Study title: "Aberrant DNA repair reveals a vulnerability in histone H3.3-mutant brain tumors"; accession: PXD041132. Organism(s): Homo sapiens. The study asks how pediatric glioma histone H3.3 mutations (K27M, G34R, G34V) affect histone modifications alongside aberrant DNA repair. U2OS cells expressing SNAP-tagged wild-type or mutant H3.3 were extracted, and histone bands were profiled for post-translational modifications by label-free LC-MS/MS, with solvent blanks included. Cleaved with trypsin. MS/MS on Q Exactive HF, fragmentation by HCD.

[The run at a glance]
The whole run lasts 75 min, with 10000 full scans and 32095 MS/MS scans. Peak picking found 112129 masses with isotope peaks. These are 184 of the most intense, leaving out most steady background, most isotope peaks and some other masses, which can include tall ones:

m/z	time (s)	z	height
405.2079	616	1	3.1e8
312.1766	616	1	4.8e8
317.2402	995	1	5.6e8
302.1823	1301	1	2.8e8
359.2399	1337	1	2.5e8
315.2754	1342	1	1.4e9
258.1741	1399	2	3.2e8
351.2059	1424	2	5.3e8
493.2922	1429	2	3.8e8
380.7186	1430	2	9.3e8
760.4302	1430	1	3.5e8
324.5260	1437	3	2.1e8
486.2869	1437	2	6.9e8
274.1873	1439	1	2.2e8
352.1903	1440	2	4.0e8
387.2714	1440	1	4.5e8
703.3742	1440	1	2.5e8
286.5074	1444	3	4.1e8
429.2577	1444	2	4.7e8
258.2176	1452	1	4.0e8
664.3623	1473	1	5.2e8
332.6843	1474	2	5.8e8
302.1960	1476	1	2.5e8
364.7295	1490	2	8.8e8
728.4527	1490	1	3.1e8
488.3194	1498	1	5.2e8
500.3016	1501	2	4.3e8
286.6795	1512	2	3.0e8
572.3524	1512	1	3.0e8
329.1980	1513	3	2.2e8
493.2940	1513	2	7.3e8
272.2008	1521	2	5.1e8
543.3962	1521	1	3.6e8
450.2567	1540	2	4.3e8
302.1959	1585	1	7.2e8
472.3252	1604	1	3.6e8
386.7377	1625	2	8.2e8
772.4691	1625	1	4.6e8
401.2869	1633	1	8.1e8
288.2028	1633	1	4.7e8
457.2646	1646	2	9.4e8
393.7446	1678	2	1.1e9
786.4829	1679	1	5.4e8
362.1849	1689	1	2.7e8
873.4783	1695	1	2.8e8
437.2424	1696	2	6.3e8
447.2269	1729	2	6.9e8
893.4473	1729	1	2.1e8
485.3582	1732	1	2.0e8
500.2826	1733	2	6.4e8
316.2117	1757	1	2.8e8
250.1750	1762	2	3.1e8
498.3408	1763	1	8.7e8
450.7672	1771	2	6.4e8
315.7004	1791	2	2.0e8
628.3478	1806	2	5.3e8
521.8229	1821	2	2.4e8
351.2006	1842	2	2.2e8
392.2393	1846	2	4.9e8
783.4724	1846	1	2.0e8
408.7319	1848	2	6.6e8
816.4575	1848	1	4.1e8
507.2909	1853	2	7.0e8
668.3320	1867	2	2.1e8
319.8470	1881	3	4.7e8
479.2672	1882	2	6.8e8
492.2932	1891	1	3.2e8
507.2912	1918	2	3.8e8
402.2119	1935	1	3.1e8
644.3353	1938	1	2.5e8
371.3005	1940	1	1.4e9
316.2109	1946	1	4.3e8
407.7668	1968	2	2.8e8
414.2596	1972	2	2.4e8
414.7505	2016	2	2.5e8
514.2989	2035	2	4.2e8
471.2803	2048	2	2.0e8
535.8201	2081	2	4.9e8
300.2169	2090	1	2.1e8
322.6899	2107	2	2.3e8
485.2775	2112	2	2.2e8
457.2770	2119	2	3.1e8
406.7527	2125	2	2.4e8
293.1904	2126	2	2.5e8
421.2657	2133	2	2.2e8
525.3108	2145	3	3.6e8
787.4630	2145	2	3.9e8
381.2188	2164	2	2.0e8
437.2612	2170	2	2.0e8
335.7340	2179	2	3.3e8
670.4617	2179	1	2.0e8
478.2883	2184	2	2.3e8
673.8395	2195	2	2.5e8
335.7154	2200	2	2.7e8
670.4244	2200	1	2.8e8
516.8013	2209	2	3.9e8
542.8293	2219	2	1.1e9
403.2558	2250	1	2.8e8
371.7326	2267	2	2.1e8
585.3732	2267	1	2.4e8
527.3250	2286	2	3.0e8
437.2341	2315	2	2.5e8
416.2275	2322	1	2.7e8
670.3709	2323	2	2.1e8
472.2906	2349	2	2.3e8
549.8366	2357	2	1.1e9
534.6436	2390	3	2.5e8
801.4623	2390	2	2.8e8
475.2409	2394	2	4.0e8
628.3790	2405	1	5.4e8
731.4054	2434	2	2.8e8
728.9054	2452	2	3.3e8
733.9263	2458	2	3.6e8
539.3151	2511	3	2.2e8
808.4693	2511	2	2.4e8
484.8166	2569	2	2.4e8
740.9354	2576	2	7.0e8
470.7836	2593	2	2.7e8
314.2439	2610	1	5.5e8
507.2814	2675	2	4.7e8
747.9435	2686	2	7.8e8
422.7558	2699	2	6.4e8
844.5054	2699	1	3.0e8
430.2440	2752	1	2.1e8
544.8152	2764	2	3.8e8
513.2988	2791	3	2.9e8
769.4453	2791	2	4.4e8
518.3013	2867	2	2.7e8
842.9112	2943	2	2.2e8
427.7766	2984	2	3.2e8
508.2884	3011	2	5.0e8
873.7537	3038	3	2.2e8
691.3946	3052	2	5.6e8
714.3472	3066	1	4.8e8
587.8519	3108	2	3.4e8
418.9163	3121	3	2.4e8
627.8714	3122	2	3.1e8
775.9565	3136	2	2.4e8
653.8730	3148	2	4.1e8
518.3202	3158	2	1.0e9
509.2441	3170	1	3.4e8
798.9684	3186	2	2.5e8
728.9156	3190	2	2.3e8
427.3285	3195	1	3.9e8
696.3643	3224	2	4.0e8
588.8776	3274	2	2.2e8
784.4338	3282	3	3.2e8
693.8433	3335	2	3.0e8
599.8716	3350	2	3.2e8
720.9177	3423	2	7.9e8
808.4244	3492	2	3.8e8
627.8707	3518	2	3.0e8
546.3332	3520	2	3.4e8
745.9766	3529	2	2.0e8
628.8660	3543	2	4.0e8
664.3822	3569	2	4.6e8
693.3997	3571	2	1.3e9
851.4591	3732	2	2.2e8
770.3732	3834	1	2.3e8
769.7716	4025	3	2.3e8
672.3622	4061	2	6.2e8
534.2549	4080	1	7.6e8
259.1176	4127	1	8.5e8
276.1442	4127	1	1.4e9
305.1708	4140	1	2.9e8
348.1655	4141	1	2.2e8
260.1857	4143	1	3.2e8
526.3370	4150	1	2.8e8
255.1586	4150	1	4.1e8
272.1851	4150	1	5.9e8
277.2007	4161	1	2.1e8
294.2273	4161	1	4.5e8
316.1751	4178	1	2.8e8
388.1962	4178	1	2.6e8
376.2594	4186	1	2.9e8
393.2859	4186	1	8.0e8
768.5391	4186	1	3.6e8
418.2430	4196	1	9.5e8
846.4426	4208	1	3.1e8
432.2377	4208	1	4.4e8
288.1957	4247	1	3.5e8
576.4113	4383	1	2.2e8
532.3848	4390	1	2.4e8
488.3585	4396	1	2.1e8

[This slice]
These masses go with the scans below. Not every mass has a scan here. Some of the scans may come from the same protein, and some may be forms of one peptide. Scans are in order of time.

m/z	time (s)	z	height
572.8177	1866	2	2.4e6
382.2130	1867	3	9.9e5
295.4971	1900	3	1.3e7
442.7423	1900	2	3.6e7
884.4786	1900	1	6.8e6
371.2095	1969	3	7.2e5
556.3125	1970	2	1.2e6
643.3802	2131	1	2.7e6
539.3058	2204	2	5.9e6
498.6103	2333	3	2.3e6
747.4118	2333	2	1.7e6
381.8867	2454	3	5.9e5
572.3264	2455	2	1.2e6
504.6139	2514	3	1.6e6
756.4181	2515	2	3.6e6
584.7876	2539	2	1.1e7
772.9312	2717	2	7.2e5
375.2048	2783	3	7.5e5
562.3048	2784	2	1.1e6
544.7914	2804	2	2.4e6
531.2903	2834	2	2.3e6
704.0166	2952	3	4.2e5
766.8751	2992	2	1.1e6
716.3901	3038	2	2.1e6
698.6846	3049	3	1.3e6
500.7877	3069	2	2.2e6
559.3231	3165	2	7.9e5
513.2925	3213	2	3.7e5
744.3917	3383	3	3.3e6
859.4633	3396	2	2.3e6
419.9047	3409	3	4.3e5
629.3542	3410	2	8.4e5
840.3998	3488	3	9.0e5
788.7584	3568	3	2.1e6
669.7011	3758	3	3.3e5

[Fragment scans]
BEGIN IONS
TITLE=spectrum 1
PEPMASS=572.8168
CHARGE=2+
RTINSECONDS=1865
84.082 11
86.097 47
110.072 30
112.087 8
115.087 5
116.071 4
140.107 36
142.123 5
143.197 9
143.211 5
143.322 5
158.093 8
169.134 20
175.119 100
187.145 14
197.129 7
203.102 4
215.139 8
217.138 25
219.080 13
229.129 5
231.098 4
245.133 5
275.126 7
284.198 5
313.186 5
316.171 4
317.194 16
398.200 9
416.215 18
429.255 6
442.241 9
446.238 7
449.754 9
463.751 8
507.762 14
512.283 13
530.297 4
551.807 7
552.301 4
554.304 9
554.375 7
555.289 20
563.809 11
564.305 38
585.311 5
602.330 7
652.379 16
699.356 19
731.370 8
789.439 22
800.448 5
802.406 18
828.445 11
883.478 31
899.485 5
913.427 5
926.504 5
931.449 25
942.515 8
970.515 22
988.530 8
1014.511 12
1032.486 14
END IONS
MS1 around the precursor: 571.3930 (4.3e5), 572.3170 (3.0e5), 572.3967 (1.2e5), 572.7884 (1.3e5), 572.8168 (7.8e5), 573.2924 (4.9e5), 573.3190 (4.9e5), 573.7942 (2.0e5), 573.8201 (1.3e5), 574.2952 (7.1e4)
Likeliest peptide: LMK(prop)NREAAR (probable)
Protein: Cyclic AMP-responsive element-binding protein 1 (CREB1, P16220) (or a close relative)
Assigned peaks: 86.097 Imm-L/I, 112.087 Imm-R-NH3, 158.093 y1-NH3, 175.119 y1, 217.138 a2, 229.129 y2-NH3, 245.133 b2, 316.171 int MK(prop), 317.194 y3, 429.255 b3, 442.241 y7-NH3^2+, 446.238 y4, 507.762 y8-NH3^2+, 563.809 parent-H2O^2+, 564.305 parent-NH3^2+, 585.311 y5-NH3, 699.356 y6-NH3, 800.448 a6, 828.445 b6, 883.478 y7-NH3, 899.485 b7, 970.515 b8, 1014.511 y8-NH3

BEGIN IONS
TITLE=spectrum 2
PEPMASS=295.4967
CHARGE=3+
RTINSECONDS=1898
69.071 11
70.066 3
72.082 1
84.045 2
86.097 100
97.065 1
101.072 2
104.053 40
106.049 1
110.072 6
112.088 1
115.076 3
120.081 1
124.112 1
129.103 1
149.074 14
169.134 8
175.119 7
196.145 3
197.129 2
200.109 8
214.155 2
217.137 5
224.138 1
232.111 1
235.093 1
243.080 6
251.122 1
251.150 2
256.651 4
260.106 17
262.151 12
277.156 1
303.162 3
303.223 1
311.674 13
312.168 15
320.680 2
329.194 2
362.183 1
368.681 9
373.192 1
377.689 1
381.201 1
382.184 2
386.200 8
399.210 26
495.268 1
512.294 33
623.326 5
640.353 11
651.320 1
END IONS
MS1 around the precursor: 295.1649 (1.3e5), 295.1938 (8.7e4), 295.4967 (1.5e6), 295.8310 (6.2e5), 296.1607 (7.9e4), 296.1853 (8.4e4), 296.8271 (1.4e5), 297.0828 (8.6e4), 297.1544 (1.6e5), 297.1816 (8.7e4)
Likeliest peptide: IMQIHSR (confident)
Protein: 26S proteasome regulatory subunit 6A (PSMC3, P17980)
Assigned peaks: 84.045 Imm-Q-NH3, 86.097 Imm-L/I, 101.072 Imm-Q, 104.053 Imm-M, 110.072 Imm-H, 112.088 Imm-R-NH3, 175.119 y1, 200.109 y3^2+, 217.137 a2, 232.111 int MQ-CO, 251.150 int IH, 256.651 y4^2+, 260.106 int MQ, 262.151 y2, 303.162 b5-H2O^2+, 311.674 y5-H2O^2+, 312.168 b5^2+, 320.680 y5^2+, 373.192 b3, 377.689 y6-NH3^2+, 381.201 y3-H2O, 382.184 y3-NH3, 386.200 y6^2+, 399.210 y3, 495.268 y4-NH3, 512.294 y4, 640.353 y5

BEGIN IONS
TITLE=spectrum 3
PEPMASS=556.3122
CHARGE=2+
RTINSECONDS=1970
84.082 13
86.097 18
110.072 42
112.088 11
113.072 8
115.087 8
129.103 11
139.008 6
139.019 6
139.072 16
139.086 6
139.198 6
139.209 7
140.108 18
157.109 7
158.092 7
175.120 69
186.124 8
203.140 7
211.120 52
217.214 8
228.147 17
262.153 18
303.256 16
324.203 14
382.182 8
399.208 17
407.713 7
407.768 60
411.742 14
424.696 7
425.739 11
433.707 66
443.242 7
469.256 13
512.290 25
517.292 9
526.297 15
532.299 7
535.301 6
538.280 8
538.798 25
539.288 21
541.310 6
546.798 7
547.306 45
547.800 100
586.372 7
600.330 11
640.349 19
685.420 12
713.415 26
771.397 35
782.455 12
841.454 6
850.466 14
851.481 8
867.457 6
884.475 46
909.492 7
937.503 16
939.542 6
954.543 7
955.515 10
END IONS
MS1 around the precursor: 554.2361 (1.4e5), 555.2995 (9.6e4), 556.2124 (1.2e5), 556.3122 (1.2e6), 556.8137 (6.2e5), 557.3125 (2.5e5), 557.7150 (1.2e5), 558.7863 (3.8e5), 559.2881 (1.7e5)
Against scan 2, this peptide measures about 227.14 Da heavier. The peaks in common include that scan's y1, y2, y3, y4 and y5. Moved by the same mass, divided by the ion's charge: that scan's b3 to 600.330 (b5 here), b5^2+ to 425.739 (b7^2+ here).
Likeliest peptide: ARIMQIHSR (confident)
Protein: 26S proteasome regulatory subunit 6A (PSMC3, P17980)
Assigned peaks: 86.097 Imm-L/I, 110.072 Imm-H, 112.088 Imm-R-NH3, 157.109 y1-H2O, 158.092 y1-NH3, 175.120 y1, 211.120 b2-NH3, 228.147 b2, 262.153 y2, 324.203 b3-NH3, 382.182 y3-NH3, 399.208 y3, 425.739 b7^2+, 469.256 b8^2+, 512.290 y4, 547.306 parent-H2O^2+, 547.800 parent-NH3^2+, 600.330 b5, 640.349 y5, 685.420 a6, 713.415 b6, 771.397 y6, 850.466 b7, 867.457 y7-NH3, 884.475 y7, 937.503 b8

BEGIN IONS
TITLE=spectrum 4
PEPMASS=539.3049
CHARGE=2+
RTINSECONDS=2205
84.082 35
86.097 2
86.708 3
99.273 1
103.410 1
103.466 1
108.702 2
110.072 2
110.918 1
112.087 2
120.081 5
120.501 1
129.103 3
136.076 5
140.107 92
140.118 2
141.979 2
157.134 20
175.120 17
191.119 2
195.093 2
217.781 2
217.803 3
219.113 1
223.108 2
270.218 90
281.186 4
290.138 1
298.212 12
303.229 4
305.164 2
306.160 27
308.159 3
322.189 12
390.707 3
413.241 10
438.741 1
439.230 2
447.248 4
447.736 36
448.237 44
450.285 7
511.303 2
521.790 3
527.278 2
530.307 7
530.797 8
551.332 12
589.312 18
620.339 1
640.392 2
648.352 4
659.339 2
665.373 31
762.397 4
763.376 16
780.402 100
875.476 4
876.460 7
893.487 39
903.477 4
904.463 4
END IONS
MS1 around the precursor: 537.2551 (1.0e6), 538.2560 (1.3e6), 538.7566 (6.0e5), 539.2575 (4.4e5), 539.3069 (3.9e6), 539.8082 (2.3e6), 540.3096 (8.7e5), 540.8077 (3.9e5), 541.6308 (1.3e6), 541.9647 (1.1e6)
Likeliest peptide: K(prop)LDNTKFR (probable)
Protein: Serine/arginine-rich splicing factor 1 (SRSF1, Q07955)
Assigned peaks: 84.082 Imm-K-NH3, 86.097 Imm-L/I, 112.087 Imm-R-NH3, 120.081 Imm-F, 157.134 a1, 175.120 y1, 270.218 a2, 281.186 b2-NH3, 298.212 b2, 305.164 y2-NH3, 306.160 b5-NH3^2+, 322.189 y2, 390.707 y6^2+, 413.241 b3, 447.248 y7^2+, 450.285 y3, 527.278 b4, 530.307 parent-H2O^2+, 530.797 parent-NH3^2+, 551.332 y4, 648.352 y5-NH3, 665.373 y5, 762.397 y6-H2O, 763.376 y6-NH3, 780.402 y6, 875.476 y7-H2O, 876.460 y7-NH3, 893.487 y7

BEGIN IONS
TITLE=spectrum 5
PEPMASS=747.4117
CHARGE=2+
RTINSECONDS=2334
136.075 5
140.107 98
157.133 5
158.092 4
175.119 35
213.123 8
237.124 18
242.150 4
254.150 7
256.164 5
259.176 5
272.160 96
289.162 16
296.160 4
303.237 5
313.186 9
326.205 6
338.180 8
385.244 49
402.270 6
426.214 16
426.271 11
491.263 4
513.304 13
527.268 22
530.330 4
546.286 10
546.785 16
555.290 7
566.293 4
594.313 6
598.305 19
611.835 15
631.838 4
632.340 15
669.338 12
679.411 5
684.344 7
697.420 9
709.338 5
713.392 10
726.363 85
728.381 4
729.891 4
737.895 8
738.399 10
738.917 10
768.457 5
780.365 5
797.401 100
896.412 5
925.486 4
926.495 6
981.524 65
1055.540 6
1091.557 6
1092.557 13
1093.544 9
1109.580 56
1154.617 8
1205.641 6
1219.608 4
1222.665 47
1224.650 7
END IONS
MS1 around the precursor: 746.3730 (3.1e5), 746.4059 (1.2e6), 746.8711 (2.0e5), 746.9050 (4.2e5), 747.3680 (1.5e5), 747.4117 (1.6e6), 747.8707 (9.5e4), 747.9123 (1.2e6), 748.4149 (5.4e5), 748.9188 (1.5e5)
Likeliest peptide: SK(prop)LQK(prop)AGAATHNR (probable)
Protein: Polyhomeotic-like protein 2 (PHC2, Q8IXK0)
Assigned peaks: 158.092 y1-NH3, 175.119 y1, 242.150 int LQ, 254.150 b2-H2O, 256.164 int K(prop)A, 272.160 b2, 289.162 y2, 313.186 int QK(prop), 385.244 b3, 426.271 int K(prop)LQ, 491.263 y9^2+, 513.304 b4, 527.268 y4, 546.286 y10-H2O^2+, 546.785 y10-NH3^2+, 555.290 y10^2+, 598.305 y5, 611.835 y11^2+, 669.338 y6, 679.411 b5-H2O, 697.420 b5, 709.338 y7-NH3, 726.363 y7, 738.399 parent-H2O^2+, 768.457 b6, 780.365 y8-NH3, 797.401 y8, 981.524 y9, 1091.557 y10-H2O, 1092.557 y10-NH3, 1109.580 y10, 1222.665 y11

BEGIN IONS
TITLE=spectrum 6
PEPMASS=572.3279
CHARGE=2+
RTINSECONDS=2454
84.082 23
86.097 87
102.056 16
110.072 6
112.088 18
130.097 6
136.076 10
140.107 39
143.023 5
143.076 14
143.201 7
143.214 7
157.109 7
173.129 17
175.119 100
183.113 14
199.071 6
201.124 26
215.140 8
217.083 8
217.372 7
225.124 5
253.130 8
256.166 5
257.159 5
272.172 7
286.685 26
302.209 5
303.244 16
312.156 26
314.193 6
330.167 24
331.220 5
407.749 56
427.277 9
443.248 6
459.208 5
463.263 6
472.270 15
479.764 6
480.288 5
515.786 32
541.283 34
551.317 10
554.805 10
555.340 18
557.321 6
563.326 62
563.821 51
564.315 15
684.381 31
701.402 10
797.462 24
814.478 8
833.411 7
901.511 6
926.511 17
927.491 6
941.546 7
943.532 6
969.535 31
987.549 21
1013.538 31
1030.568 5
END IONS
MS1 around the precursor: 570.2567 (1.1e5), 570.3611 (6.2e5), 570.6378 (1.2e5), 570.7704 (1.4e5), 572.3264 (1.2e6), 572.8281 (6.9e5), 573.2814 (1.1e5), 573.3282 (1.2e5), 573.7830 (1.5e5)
Likeliest peptide: LSELEQLRR (confident)
Protein: Runt-related transcription factor 1 (RUNX1, Q01196)
Assigned peaks: 86.097 Imm-L/I, 102.056 Imm-E, 112.088 Imm-R-NH3, 157.109 y1-H2O, 173.129 a2, 175.119 y1, 183.113 b2-H2O, 199.071 int SE-H2O, 201.124 b2, 217.083 int SE, 286.685 y4^2+, 312.156 b3-H2O, 314.193 y2-NH3, 330.167 b3, 331.220 y2, 407.749 y6^2+, 427.277 y3-NH3, 443.248 b4, 459.208 int SELE, 463.263 y7-H2O^2+, 472.270 y7^2+, 515.786 y8^2+, 555.340 y4-NH3, 563.326 parent-H2O^2+, 563.821 parent-NH3^2+, 684.381 y5-NH3, 701.402 y5, 797.462 y6-NH3, 926.511 y7-NH3, 941.546 a8, 943.532 y7, 969.535 b8, 1013.538 y8-NH3, 1030.568 y8

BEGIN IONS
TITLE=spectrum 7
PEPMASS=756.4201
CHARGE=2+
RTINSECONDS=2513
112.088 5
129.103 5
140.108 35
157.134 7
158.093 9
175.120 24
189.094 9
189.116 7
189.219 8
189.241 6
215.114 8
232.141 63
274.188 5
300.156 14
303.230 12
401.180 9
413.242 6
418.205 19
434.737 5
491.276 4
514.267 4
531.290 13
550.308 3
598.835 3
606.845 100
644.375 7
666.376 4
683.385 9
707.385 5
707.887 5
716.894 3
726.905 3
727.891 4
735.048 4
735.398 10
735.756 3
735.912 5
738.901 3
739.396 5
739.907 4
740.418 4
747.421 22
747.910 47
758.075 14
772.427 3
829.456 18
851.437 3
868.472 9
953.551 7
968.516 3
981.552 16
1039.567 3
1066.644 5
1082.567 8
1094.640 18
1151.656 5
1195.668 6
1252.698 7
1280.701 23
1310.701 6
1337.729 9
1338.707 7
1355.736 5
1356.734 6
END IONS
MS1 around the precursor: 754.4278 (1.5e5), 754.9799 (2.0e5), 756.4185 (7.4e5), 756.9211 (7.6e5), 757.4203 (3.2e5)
Likeliest peptide: K(prop)DLNRGQIIGEGR (probable)
Protein: Small ribosomal subunit protein uS5m (MRPS5, P82675)
Assigned peaks: 112.088 Imm-R-NH3, 157.134 a1, 158.093 y1-NH3, 175.120 y1, 215.114 y2-NH3, 232.141 y2, 300.156 b2, 401.180 y4-NH3, 413.242 b3, 418.205 y4, 434.737 b7^2+, 491.276 b8^2+, 514.267 y5-NH3, 531.290 y5, 550.308 y10^2+, 606.845 y11^2+, 644.375 y6, 683.385 b5, 747.421 parent-H2O^2+, 747.910 parent-NH3^2+, 772.427 y7, 829.456 y8, 851.437 b7-NH3, 868.472 b7, 953.551 a8, 981.552 b8, 1066.644 a9, 1082.567 y10-NH3, 1094.640 b9, 1151.656 b10, 1195.668 y11-NH3, 1252.698 a11, 1280.701 b11, 1337.729 b12

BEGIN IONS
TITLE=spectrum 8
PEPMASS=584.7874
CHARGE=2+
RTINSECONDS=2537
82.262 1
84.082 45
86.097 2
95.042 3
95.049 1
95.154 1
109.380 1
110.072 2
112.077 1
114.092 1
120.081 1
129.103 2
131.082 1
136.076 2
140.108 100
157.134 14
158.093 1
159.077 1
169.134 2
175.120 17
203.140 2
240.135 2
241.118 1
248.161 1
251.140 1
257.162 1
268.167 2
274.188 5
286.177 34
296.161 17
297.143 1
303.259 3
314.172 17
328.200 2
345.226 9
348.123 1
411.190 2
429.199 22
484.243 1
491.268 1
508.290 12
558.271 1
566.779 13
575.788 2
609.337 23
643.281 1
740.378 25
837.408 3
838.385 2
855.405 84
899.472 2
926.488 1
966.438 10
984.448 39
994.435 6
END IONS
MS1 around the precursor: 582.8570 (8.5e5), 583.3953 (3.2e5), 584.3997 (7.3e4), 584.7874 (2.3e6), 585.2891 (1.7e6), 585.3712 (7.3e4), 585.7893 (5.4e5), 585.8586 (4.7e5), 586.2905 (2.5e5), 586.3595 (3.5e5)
Likeliest peptide: K(prop)EDMTYAVR (likely); else (prop)-KEDMTYAVR (unlikely)
The peaks do not settle the modification site.
Protein: Serine/arginine-rich splicing factor 1 (SRSF1, Q07955)
Assigned peaks for the leading candidate: 136.076 Imm-Y, 157.134 a1, 158.093 y1-NH3, 175.120 y1, 257.162 y2-NH3, 274.188 y2, 286.177 a2, 296.161 b2-H2O, 297.143 b2-NH3, 314.172 b2, 328.200 y3-NH3, 345.226 y3, 348.123 int DMT, 411.190 b3-H2O, 429.199 b3, 491.268 y4-NH3, 508.290 y4, 575.788 parent-H2O^2+, 609.337 y5, 643.281 b5-H2O, 740.378 y6, 838.385 y7-NH3, 855.405 y7, 966.438 y8-H2O, 984.448 y8

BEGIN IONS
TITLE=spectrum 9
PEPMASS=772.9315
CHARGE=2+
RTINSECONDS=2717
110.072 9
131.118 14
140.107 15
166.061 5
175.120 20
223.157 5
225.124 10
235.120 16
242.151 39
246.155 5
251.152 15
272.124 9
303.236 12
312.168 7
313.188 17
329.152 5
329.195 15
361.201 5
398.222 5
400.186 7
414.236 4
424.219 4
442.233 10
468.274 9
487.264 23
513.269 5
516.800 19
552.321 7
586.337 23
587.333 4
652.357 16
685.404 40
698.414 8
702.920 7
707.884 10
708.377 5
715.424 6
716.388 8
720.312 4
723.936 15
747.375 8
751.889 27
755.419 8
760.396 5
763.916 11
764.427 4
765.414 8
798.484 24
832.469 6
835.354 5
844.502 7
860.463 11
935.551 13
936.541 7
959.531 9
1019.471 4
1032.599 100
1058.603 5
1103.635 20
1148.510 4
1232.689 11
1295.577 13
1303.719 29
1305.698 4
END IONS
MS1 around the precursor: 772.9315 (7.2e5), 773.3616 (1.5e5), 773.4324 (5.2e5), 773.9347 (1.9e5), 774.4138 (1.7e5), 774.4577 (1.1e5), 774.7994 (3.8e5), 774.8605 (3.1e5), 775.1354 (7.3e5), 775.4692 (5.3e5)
Likeliest peptide: LQAEAPHIVVGTPGR (confident)
Protein: Eukaryotic initiation factor 4A-II (EIF4A2, Q14240)
Assigned peaks: 110.072 Imm-H, 175.120 y1, 223.157 int HI-CO, 225.124 b2-NH3, 235.120 int PH, 242.151 b2, 251.152 int HI, 272.124 int AEA, 312.168 y3-NH3, 313.188 b3, 329.195 y3, 400.186 int QAEA, 414.236 a4, 424.219 b4-H2O, 442.233 b4, 468.274 y9^2+, 487.264 y5, 513.269 b5, 516.800 y10^2+, 552.321 y11^2+, 586.337 y6, 652.357 y13^2+, 685.404 y7, 707.884 y14-NH3^2+, 716.388 y14^2+, 747.375 b7, 764.427 parent-NH3^2+, 798.484 y8, 832.469 a8, 860.463 b8, 935.551 y9, 959.531 b9, 1032.599 y10, 1058.603 b10, 1103.635 y11, 1232.689 y12, 1303.719 y13

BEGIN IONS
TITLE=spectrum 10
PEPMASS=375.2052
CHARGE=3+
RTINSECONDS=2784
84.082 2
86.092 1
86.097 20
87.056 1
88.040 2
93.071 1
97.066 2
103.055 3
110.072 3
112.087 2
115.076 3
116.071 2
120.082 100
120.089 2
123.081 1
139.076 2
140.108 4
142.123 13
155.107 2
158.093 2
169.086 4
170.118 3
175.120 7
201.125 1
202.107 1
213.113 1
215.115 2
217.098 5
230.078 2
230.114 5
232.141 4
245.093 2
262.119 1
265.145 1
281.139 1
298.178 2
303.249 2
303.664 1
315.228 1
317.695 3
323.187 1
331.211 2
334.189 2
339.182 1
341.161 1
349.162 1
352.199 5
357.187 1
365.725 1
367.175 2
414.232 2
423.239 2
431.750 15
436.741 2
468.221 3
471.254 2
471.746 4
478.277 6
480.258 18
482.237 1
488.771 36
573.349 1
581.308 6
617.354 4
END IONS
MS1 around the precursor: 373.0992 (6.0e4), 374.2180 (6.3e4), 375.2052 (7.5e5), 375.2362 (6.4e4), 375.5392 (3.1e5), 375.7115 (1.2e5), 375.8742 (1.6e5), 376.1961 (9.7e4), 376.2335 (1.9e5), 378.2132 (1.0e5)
Likeliest peptide: FNDLRFVGR (confident)
Protein: Runt-related transcription factor 1 (RUNX1, Q01196) (or a close relative)
Assigned peaks: 86.097 Imm-L/I, 87.056 Imm-N, 88.040 Imm-D, 112.087 Imm-R-NH3, 120.082 Imm-F, 158.093 y1-NH3, 175.120 y1, 215.115 y2-NH3, 230.078 int ND, 232.141 y2, 245.093 b2-NH3, 262.119 b2, 317.695 y5^2+, 331.211 y3, 365.725 y6-NH3^2+, 423.239 y7-NH3^2+, 431.750 y7^2+, 478.277 y4, 480.258 y8-NH3^2+, 488.771 y8^2+, 617.354 y5-NH3

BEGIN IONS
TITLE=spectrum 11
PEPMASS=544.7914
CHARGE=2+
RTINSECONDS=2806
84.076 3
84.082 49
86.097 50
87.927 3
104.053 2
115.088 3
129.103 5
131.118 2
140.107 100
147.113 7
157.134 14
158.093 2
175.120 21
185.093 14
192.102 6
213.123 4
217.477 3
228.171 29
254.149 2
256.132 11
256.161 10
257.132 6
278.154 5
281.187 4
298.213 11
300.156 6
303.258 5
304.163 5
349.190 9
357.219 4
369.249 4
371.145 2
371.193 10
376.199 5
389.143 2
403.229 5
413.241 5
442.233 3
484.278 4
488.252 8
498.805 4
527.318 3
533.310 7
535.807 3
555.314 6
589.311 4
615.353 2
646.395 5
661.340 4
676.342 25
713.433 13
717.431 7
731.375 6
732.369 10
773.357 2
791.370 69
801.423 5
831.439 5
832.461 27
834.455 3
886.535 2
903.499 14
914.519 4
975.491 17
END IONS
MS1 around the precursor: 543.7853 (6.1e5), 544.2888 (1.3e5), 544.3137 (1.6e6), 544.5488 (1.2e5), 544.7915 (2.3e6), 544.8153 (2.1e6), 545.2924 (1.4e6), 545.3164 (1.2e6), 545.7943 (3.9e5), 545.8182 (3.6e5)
Likeliest peptide: LK(prop)DSWVER (probable)
Protein: Lanosterol 14-alpha demethylase (CYP51A1, Q16850)
Assigned peaks: 86.097 Imm-L/I, 158.093 y1-NH3, 175.120 y1, 281.187 b2-NH3, 298.213 b2, 304.163 y2, 403.229 y3, 413.241 b3, 488.252 y7^2+, 589.311 y4, 676.342 y5, 773.357 y6-H2O, 791.370 y6, 975.491 y7

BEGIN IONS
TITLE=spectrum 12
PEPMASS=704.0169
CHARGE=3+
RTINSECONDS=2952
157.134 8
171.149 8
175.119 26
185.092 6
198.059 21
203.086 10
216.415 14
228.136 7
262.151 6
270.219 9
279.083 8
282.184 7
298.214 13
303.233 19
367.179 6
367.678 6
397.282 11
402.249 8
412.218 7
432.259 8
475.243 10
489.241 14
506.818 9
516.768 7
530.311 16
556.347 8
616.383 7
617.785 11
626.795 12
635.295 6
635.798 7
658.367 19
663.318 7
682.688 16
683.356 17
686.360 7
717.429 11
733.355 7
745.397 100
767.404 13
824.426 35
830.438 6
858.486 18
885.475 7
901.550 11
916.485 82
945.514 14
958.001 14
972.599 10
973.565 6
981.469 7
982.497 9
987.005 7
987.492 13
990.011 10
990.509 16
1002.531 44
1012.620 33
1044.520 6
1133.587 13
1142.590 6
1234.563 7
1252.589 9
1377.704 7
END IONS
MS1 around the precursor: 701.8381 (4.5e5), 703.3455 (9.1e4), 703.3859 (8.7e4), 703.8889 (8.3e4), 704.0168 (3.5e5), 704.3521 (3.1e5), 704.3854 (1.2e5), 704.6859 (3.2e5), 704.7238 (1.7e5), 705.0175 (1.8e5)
Likeliest peptide: MM(ox)K(prop)NRPFMGSISQQNIR (likely); else M(ox)MK(prop)NRPFMGSISQQNIR (unlikely)
The peaks do not settle the modification site.
Protein: PIH1 domain-containing protein 1 (PIH1D1, Q9NWS0)
Assigned peaks for the leading candidate: 175.119 y1, 228.136 int NI, 279.083 b2, 367.179 b5^2+, 402.249 y3, 489.241 b7^2+, 530.311 y4, 617.785 b10-H2O^2+, 626.795 b10^2+, 658.367 y5, 682.688 parent-CH4SO^3+, 733.355 b5, 745.397 y6, 767.404 y13^2+, 824.426 y14^2+, 858.486 y7, 916.485 y15^2+, 945.514 y8, 958.001 y16-CH4SO^2+, 990.011 y16^2+, 990.509 y16^2+ M+1, 1002.531 y9, 1044.520 b8-CH4SO, 1133.587 y10, 1234.563 b10-H2O, 1252.589 b10, 1377.704 y12

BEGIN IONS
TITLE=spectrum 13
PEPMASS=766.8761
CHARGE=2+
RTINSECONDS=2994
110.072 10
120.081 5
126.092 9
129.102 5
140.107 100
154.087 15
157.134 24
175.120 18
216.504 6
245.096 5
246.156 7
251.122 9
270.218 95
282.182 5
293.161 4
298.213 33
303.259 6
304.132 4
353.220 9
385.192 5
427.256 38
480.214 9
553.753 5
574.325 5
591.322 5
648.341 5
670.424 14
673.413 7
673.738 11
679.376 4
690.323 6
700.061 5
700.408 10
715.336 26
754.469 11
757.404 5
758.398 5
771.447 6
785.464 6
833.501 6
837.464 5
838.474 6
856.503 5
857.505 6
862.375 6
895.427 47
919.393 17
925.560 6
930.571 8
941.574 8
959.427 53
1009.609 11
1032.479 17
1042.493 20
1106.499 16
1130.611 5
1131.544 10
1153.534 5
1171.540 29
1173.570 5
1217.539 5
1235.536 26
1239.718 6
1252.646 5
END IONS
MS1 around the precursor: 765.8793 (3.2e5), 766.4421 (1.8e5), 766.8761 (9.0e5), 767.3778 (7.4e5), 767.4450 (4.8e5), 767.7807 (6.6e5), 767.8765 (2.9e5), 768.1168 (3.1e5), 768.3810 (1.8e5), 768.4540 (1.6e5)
Likeliest peptide: K(prop)IEFPM(ox)PNEEAR (probable)
Protein: 26S proteasome regulatory subunit 6A (PSMC3, P17980)
Assigned peaks: 120.081 Imm-F, 157.134 a1, 175.120 y1, 245.096 int PM(ox), 246.156 y2, 270.218 a2, 298.213 b2, 427.256 b3, 480.214 y8^2+, 553.753 y9^2+, 574.325 b4, 715.336 y6, 862.375 y7, 895.427 y8-CH4SO, 959.427 y8, 1042.493 y9-CH4SO, 1106.499 y9, 1171.540 y10-CH4SO, 1217.539 y10-H2O, 1235.536 y10

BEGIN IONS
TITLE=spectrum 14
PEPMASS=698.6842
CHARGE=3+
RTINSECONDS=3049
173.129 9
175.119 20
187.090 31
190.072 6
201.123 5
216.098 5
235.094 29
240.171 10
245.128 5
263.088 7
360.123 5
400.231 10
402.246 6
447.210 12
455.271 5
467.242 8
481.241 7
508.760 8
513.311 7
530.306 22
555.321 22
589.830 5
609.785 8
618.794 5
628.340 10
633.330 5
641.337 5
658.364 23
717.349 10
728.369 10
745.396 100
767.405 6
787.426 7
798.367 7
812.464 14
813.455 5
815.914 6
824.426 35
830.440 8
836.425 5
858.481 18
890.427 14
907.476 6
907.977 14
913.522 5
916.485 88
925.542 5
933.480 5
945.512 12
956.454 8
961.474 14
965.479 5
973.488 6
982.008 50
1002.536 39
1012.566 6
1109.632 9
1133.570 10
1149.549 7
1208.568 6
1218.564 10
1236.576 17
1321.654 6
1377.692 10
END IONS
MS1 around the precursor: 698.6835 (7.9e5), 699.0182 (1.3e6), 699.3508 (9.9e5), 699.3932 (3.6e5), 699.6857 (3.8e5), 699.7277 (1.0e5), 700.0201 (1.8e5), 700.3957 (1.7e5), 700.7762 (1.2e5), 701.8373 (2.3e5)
Likeliest peptide: MMK(prop)NRPFMGSISQQNIR (probable)
Protein: PIH1 domain-containing protein 1 (PIH1D1, Q9NWS0)
Assigned peaks: 173.129 int SI-CO, 175.119 y1, 201.123 int SI, 216.098 int SQ, 235.094 a2, 245.128 int PF, 263.088 b2, 402.246 y3, 447.210 b3, 455.271 int K(prop)NR, 481.241 b7^2+, 530.306 y4, 609.785 b10-H2O^2+, 618.794 b10^2+, 641.337 y5-NH3, 658.364 y5, 717.349 b5, 728.369 y6-NH3, 745.396 y6, 767.405 y13^2+, 815.914 y14-NH3^2+, 824.426 y14^2+, 858.481 y7, 907.476 y15-H2O^2+, 907.977 y15-NH3^2+, 916.485 y15^2+, 933.480 a7, 945.512 y8, 961.474 b7, 973.488 y16-NH3^2+, 982.008 y16^2+, 1002.536 y9, 1133.570 y10, 1149.549 b9, 1208.568 a10, 1218.564 b10-H2O, 1236.576 b10, 1377.692 y12

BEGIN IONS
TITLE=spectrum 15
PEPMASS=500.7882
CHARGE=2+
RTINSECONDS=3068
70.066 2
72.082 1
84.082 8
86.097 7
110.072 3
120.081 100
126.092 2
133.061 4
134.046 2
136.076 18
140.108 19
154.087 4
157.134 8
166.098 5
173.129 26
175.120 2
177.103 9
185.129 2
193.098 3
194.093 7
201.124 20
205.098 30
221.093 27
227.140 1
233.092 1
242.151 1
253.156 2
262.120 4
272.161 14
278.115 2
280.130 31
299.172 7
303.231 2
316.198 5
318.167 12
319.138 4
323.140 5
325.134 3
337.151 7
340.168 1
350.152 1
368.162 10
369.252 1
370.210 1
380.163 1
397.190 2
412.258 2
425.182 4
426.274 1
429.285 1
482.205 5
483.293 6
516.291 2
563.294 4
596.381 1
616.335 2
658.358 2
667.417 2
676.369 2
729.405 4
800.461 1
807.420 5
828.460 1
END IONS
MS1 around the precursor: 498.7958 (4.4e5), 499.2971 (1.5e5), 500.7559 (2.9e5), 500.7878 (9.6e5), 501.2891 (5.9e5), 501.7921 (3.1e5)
Likeliest peptide: SLALGGK(prop)K(prop)D (possible)
Protein: Pyrroline-5-carboxylate reductase 2 (PYCR2, Q96C36), if the peptide is right
Assigned peaks: 86.097 Imm-L/I, 134.046 y1, 173.129 a2, 201.124 b2, 272.161 b3, 318.167 y2, 616.335 y5, 800.461 y7

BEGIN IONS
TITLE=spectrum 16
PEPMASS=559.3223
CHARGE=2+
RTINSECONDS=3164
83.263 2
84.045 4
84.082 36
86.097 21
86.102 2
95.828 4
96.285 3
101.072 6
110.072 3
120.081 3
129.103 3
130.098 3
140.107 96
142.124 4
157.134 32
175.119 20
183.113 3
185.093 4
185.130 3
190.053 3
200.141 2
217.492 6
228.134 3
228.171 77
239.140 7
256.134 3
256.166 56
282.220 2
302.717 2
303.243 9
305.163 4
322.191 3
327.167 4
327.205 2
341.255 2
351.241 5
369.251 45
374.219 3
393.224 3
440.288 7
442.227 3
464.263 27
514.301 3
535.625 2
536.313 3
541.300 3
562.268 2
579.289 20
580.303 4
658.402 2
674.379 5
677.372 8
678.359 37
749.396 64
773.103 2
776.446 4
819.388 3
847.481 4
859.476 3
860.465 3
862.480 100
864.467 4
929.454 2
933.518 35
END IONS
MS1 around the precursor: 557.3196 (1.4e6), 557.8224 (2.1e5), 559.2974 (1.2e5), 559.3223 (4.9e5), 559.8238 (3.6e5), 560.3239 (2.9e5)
Likeliest peptide: K(prop)ALAVDAAFR (probable)
Protein: SAC3 domain-containing protein 1 (SAC3D1, A6NKF1)
Assigned peaks: 86.097 Imm-L/I, 120.081 Imm-F, 157.134 a1, 175.119 y1, 185.130 int AL, 228.171 a2, 239.140 b2-NH3, 256.166 b2, 305.163 y2-NH3, 322.191 y2, 341.255 a3, 351.241 b3-H2O, 369.251 b3, 393.224 y3, 440.288 b4, 464.263 y4, 562.268 y5-NH3, 579.289 y5, 678.359 y6, 749.396 y7, 862.480 y8, 933.518 y9

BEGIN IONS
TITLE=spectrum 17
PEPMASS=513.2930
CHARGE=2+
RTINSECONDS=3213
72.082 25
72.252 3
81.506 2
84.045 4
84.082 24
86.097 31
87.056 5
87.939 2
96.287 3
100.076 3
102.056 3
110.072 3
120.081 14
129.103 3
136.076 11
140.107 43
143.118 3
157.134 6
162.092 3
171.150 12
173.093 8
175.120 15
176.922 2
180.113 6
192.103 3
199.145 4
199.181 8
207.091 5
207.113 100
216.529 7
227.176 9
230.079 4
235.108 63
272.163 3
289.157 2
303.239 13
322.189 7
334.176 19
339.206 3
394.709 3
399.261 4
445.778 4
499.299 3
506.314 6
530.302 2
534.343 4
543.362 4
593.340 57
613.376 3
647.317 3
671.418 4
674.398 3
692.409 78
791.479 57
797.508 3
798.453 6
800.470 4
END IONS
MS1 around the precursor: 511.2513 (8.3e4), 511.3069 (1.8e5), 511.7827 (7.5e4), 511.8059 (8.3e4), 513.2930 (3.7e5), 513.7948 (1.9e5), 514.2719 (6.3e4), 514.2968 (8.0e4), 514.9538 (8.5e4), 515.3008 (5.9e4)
Likeliest peptide: SFVVSK(prop)FR (probable)
Protein: Protein SON (SON, P18583)
Assigned peaks: 72.082 Imm-V, 120.081 Imm-F, 171.150 int VV-CO, 175.120 y1, 199.145 int VV, 207.113 a2, 235.108 b2, 272.163 int SK(prop), 322.189 y2, 334.176 b3, 506.314 y3, 593.340 y4, 674.398 y5-H2O, 692.409 y5, 791.479 y6

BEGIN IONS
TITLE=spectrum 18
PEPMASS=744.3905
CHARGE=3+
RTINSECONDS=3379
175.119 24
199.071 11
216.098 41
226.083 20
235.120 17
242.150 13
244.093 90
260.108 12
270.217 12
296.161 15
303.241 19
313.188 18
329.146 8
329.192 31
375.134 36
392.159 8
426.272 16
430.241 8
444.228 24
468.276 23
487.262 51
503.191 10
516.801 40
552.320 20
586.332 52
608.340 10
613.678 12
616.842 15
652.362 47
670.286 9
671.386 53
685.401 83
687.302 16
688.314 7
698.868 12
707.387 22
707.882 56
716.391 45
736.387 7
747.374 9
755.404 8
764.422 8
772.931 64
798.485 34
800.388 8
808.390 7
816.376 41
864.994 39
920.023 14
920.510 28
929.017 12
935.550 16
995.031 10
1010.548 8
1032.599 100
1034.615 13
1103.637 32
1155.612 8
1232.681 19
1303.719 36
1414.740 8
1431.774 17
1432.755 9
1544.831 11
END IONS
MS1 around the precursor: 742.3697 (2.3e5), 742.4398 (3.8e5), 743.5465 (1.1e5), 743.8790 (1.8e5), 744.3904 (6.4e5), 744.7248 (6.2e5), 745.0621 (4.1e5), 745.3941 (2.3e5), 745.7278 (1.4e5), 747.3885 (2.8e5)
Compared with scan 9, the neutral mass is about 686.30 Da heavier. Recurring here: scan 9's y10, y10^2+, y11, y11^2+, y12, y13, y13^2+ and y14^2+.
Likeliest peptide: NEMQK(prop)LQAEAPHIVVGTPGR (probable)
Protein: Eukaryotic initiation factor 4A-II (EIF4A2, Q14240)
Assigned peaks: 175.119 y1, 216.098 a2, 226.083 b2-H2O, 235.120 int PH, 242.150 int LQ, 244.093 b2, 260.108 int MQ, 313.188 int QK(prop), 329.146 int QAE, 329.192 y3, 375.134 b3, 426.272 int QK(prop)L, 430.241 y4, 444.228 int MQK(prop), 468.276 y9^2+, 487.262 y5, 503.191 b4, 516.801 y10^2+, 552.320 y11^2+, 586.332 y6, 616.842 y12^2+, 652.362 y13^2+, 670.286 b5-NH3, 685.401 y7, 707.387 y14-H2O^2+, 707.882 y14-NH3^2+, 716.391 y14^2+, 764.422 y15-NH3^2+, 772.931 y15^2+, 798.485 y8, 864.994 y16^2+, 920.023 y17-H2O^2+, 920.510 y17-NH3^2+, 929.017 y17^2+, 935.550 y9, 1032.599 y10, 1103.637 y11, 1232.681 y12, 1303.719 y13, 1414.740 y14-NH3, 1431.774 y14

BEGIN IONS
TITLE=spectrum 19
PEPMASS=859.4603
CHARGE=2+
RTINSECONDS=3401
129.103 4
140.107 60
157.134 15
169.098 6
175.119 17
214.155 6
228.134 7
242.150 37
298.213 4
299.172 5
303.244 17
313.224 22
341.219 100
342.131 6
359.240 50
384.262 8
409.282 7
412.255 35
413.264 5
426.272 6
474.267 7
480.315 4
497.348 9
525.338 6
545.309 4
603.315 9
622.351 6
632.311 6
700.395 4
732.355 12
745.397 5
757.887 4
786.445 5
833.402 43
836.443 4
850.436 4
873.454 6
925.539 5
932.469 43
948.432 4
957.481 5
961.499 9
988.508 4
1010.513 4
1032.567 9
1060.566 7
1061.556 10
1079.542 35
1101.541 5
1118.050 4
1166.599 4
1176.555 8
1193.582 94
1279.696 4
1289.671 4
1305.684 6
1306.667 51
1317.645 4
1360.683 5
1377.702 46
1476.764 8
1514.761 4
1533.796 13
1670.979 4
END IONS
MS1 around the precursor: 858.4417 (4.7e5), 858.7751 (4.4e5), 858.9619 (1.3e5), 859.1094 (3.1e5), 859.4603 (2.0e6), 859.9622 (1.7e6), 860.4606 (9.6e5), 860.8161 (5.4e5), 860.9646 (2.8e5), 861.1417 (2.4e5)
Likeliest peptide: K(prop)GVAINFVTEEDK(prop)R (probable)
Protein: Eukaryotic initiation factor 4A-II (EIF4A2, Q14240)
Assigned peaks: 157.134 a1, 175.119 y1, 214.155 a2, 228.134 int IN, 242.150 b2, 299.172 int AIN, 313.224 a3, 341.219 b3, 359.240 y2, 384.262 a4, 412.255 b4, 474.267 y3, 497.348 a5, 525.338 b5, 603.315 y4, 622.351 b6-NH3, 732.355 y5, 786.445 b7, 833.402 y6, 932.469 y7, 1079.542 y8, 1176.555 y9-NH3, 1193.582 y9, 1306.667 y10, 1360.683 y11-NH3, 1377.702 y11, 1476.764 y12, 1533.796 y13

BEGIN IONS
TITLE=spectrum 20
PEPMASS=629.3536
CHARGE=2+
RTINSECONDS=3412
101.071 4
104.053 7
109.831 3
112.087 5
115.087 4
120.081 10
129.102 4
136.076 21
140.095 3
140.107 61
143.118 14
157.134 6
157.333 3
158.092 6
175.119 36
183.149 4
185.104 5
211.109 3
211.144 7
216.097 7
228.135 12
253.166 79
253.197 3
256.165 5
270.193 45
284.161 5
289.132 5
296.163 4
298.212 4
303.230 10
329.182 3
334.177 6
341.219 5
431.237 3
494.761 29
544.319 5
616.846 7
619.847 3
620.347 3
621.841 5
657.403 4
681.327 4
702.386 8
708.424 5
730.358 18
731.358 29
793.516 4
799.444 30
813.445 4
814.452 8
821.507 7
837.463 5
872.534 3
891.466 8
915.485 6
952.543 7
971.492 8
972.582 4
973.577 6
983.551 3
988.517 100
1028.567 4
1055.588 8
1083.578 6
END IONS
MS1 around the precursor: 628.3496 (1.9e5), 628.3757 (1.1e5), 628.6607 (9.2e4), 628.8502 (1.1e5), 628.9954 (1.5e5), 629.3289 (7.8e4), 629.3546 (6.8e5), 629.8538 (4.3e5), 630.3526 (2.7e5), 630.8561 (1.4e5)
Likeliest peptide: LRPPIMIMMR (confident)
Protein: Lanosterol 14-alpha demethylase (CYP51A1, Q16850)
Assigned peaks: 104.053 Imm-M, 112.087 Imm-R-NH3, 158.092 y1-NH3, 175.119 y1, 183.149 int PI-CO, 211.144 int PI, 253.166 b2-NH3, 270.193 b2, 289.132 y2-NH3, 494.761 y8^2+, 620.347 parent-H2O^2+, 681.327 y5, 708.424 b6, 793.516 a7, 821.507 b7, 891.466 y7, 952.543 b8, 971.492 y8-NH3, 988.517 y8

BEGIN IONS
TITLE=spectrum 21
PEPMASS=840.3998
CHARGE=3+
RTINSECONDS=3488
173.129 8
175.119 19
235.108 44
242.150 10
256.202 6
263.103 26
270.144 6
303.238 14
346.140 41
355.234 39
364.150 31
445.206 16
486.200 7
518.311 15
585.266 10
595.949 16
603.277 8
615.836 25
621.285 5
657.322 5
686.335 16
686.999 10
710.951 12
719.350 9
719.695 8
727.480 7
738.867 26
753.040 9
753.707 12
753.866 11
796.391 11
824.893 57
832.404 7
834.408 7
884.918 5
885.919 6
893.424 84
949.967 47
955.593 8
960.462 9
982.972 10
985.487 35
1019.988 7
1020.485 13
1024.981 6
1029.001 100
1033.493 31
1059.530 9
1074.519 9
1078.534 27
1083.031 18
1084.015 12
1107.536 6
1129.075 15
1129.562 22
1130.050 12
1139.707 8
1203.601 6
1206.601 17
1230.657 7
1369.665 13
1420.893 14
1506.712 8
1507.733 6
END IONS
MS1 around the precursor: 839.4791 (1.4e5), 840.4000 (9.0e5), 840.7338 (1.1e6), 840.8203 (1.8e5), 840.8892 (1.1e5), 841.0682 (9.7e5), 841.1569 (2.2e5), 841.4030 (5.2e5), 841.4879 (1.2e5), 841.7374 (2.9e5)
Likeliest peptide: DFTVSALHGDMDQK(prop)ERDVIMR (probable)
Protein: Eukaryotic initiation factor 4A-II (EIF4A2, Q14240)
Assigned peaks: 175.119 y1, 235.108 a2, 263.103 b2, 346.140 b3-H2O, 364.150 b3, 445.206 b4-H2O, 518.311 y4, 603.277 b6-H2O, 615.836 y9^2+, 621.285 b6, 738.867 y11^2+, 753.040 y19^3+, 796.391 y12^2+, 824.893 y13^2+, 834.408 parent-H2O^3+, 884.918 y14-NH3^2+, 893.424 y14^2+, 949.967 y15^2+, 985.487 y16^2+, 1019.988 y17-H2O^2+, 1020.485 y17-NH3^2+, 1029.001 y17^2+, 1078.534 y18^2+, 1107.536 b19^2+, 1230.657 y9

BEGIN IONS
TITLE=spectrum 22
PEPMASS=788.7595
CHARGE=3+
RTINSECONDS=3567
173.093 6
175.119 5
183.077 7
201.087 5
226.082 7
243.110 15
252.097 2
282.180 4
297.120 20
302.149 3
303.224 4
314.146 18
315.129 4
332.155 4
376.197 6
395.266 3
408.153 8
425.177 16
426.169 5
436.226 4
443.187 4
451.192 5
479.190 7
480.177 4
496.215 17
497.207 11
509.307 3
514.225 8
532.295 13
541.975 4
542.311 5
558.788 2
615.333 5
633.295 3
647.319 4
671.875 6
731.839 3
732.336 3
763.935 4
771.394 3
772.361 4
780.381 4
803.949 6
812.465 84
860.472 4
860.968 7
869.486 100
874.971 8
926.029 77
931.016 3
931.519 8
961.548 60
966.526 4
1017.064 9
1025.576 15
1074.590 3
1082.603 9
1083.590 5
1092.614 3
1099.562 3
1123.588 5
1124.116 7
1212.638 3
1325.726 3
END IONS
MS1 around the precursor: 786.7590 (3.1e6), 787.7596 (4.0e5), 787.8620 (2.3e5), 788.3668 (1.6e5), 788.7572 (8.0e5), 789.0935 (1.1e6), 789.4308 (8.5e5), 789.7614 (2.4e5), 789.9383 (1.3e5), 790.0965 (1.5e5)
Likeliest peptide: EANQAINPK(prop)LLQLVEDRGSGR (probable)
Protein: Probable ATP-dependent RNA helicase DDX5 (DDX5, P17844)
Assigned peaks: 173.093 a2, 175.119 y1, 183.077 b2-H2O, 201.087 b2, 243.110 int NQ, 282.180 int PK(prop), 297.120 b3-H2O, 302.149 y3-NH3, 314.146 int ANQ, 315.129 b3, 376.197 y4, 395.266 int PK(prop)L, 425.177 b4-H2O, 426.169 b4-NH3, 443.187 b4, 496.215 b5-H2O, 497.207 b5-NH3, 509.307 int INPK(prop), 514.225 b5, 532.295 y5, 558.788 y10^2+, 615.333 y11^2+, 647.319 y6, 671.875 y12^2+, 763.935 y13^2+, 803.949 y14-NH3^2+, 812.465 y14^2+, 860.472 y15-H2O^2+, 860.968 y15-NH3^2+, 869.486 y15^2+, 926.029 y16^2+, 961.548 y17^2+, 1017.064 y18-NH3^2+, 1025.576 y18^2+, 1082.603 y19^2+, 1099.562 y10-NH3, 1212.638 y11-NH3, 1325.726 y12-NH3

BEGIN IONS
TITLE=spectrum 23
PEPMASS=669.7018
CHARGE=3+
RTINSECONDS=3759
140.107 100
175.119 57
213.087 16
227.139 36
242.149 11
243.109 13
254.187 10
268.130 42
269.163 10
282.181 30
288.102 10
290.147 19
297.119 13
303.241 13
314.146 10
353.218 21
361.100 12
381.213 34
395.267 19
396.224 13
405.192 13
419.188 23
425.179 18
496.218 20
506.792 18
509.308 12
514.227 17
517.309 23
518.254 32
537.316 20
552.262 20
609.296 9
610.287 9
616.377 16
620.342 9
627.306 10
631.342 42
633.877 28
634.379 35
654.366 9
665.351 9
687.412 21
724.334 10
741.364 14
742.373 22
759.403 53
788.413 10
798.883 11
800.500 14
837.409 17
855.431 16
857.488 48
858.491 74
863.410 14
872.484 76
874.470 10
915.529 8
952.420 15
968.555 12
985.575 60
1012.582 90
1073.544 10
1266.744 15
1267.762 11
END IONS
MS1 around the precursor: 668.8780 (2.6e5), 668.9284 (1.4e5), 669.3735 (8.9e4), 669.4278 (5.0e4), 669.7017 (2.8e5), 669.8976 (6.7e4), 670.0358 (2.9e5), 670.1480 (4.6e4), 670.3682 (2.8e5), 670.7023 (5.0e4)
Compared with scan 22, the neutral mass is about 357.17 Da lighter. Recurring here: scan 22's b5 and y1. Moved by the same mass, divided by the ion's charge: that scan's y6 to 290.147 (y2 here), y14^2+ to 633.877 (y10^2+ here).
Likeliest peptide: EANQAINPK(prop)LLQLVEDR (probable)
Protein: Probable ATP-dependent RNA helicase DDX5 (DDX5, P17844)
Assigned peaks: 175.119 y1, 290.147 y2, 297.119 b3-H2O, 314.146 int ANQ, 395.267 int PK(prop)L, 396.224 int NPK(prop), 419.188 y3, 425.179 b4-H2O, 496.218 b5-H2O, 509.308 int INPK(prop), 514.227 b5, 518.254 y4, 609.296 b6-H2O, 610.287 b6-NH3, 627.306 b6, 631.342 y5, 633.877 y10^2+, 634.379 y10^2+ M+1, 724.334 b7-NH3, 742.373 y6-NH3, 759.403 y6, 872.484 y7, 985.575 y8, 1266.744 y10

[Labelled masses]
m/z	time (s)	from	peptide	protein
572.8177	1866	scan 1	LMK(prop)NREAAR	CREB1 (or a close relative)
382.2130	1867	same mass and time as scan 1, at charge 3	LMK(prop)NREAAR	CREB1 (or a close relative)
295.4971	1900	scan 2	IMQIHSR	PSMC3
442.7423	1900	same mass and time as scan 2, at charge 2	IMQIHSR	PSMC3
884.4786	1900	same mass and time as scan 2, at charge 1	IMQIHSR	PSMC3
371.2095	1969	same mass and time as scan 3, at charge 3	ARIMQIHSR	PSMC3
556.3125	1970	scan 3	ARIMQIHSR	PSMC3
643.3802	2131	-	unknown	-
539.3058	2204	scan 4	K(prop)LDNTKFR	SRSF1
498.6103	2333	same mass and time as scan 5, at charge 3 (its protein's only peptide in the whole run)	SK(prop)LQK(prop)AGAATHNR	PHC2 (rests on one peptide)
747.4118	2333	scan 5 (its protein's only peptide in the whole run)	SK(prop)LQK(prop)AGAATHNR	PHC2 (rests on one peptide)
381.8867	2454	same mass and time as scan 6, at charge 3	LSELEQLRR	RUNX1
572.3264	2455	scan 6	LSELEQLRR	RUNX1
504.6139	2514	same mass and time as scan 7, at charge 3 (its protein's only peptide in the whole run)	K(prop)DLNRGQIIGEGR	MRPS5 (rests on one peptide)
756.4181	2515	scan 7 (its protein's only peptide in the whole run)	K(prop)DLNRGQIIGEGR	MRPS5 (rests on one peptide)
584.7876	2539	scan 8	K(prop)EDMTYAVR (site uncertain)	SRSF1
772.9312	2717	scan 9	LQAEAPHIVVGTPGR	EIF4A2
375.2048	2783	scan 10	FNDLRFVGR	RUNX1 (or a close relative)
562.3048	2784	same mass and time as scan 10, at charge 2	FNDLRFVGR	RUNX1 (or a close relative)
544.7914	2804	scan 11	LK(prop)DSWVER	CYP51A1
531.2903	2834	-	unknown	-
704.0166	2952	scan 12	MM(ox)K(prop)NRPFMGSISQQNIR (site uncertain)	PIH1D1
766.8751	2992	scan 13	K(prop)IEFPM(ox)PNEEAR	PSMC3
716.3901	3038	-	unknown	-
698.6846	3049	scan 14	MMK(prop)NRPFMGSISQQNIR	PIH1D1
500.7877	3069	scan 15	SLALGGK(prop)K(prop)D (uncertain)	PYCR2, if the peptide is right
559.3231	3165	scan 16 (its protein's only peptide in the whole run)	K(prop)ALAVDAAFR	SAC3D1 (rests on one peptide)
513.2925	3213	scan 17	SFVVSK(prop)FR	SON
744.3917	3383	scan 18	NEMQK(prop)LQAEAPHIVVGTPGR	EIF4A2
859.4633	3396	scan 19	K(prop)GVAINFVTEEDK(prop)R	EIF4A2
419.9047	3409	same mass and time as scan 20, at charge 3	LRPPIMIMMR	CYP51A1
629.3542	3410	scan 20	LRPPIMIMMR	CYP51A1
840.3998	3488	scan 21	DFTVSALHGDMDQK(prop)ERDVIMR	EIF4A2
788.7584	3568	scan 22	EANQAINPK(prop)LLQLVEDRGSGR	DDX5
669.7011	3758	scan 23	EANQAINPK(prop)LLQLVEDR	DDX5

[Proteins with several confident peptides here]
- Scans 2, 3 and 13: 3 peptides of 26S proteasome regulatory subunit 6A (PSMC3, P17980). These scans cover residues 351-371 of its 439 residues.
- Scans 4 and 8: 2 peptides of Serine/arginine-rich splicing factor 1 (SRSF1, Q07955). These scans cover residues 165-181 of its 248 residues.
- Scans 6 and 10: 2 peptides of Runt-related transcription factor 1 (RUNX1, Q01196). These scans cover residues 131-139 and 198-206 of its 453 residues. 1 of the peptides could also come from a close relative.
- Scans 9, 18, 19 and 21: 4 peptides of Eukaryotic initiation factor 4A-II (EIF4A2, Q14240). These scans cover residues 143-162, 297-317 and 370-383 of its 407 residues.
- Scans 11 and 20: 2 peptides of Lanosterol 14-alpha demethylase (CYP51A1, Q16850). These scans cover residues 379-388 and 417-424 of its 509 residues.
- Scans 22 and 23: 2 peptides of Probable ATP-dependent RNA helicase DDX5 (DDX5, P17844). These scans cover residues 462-482 of its 614 residues.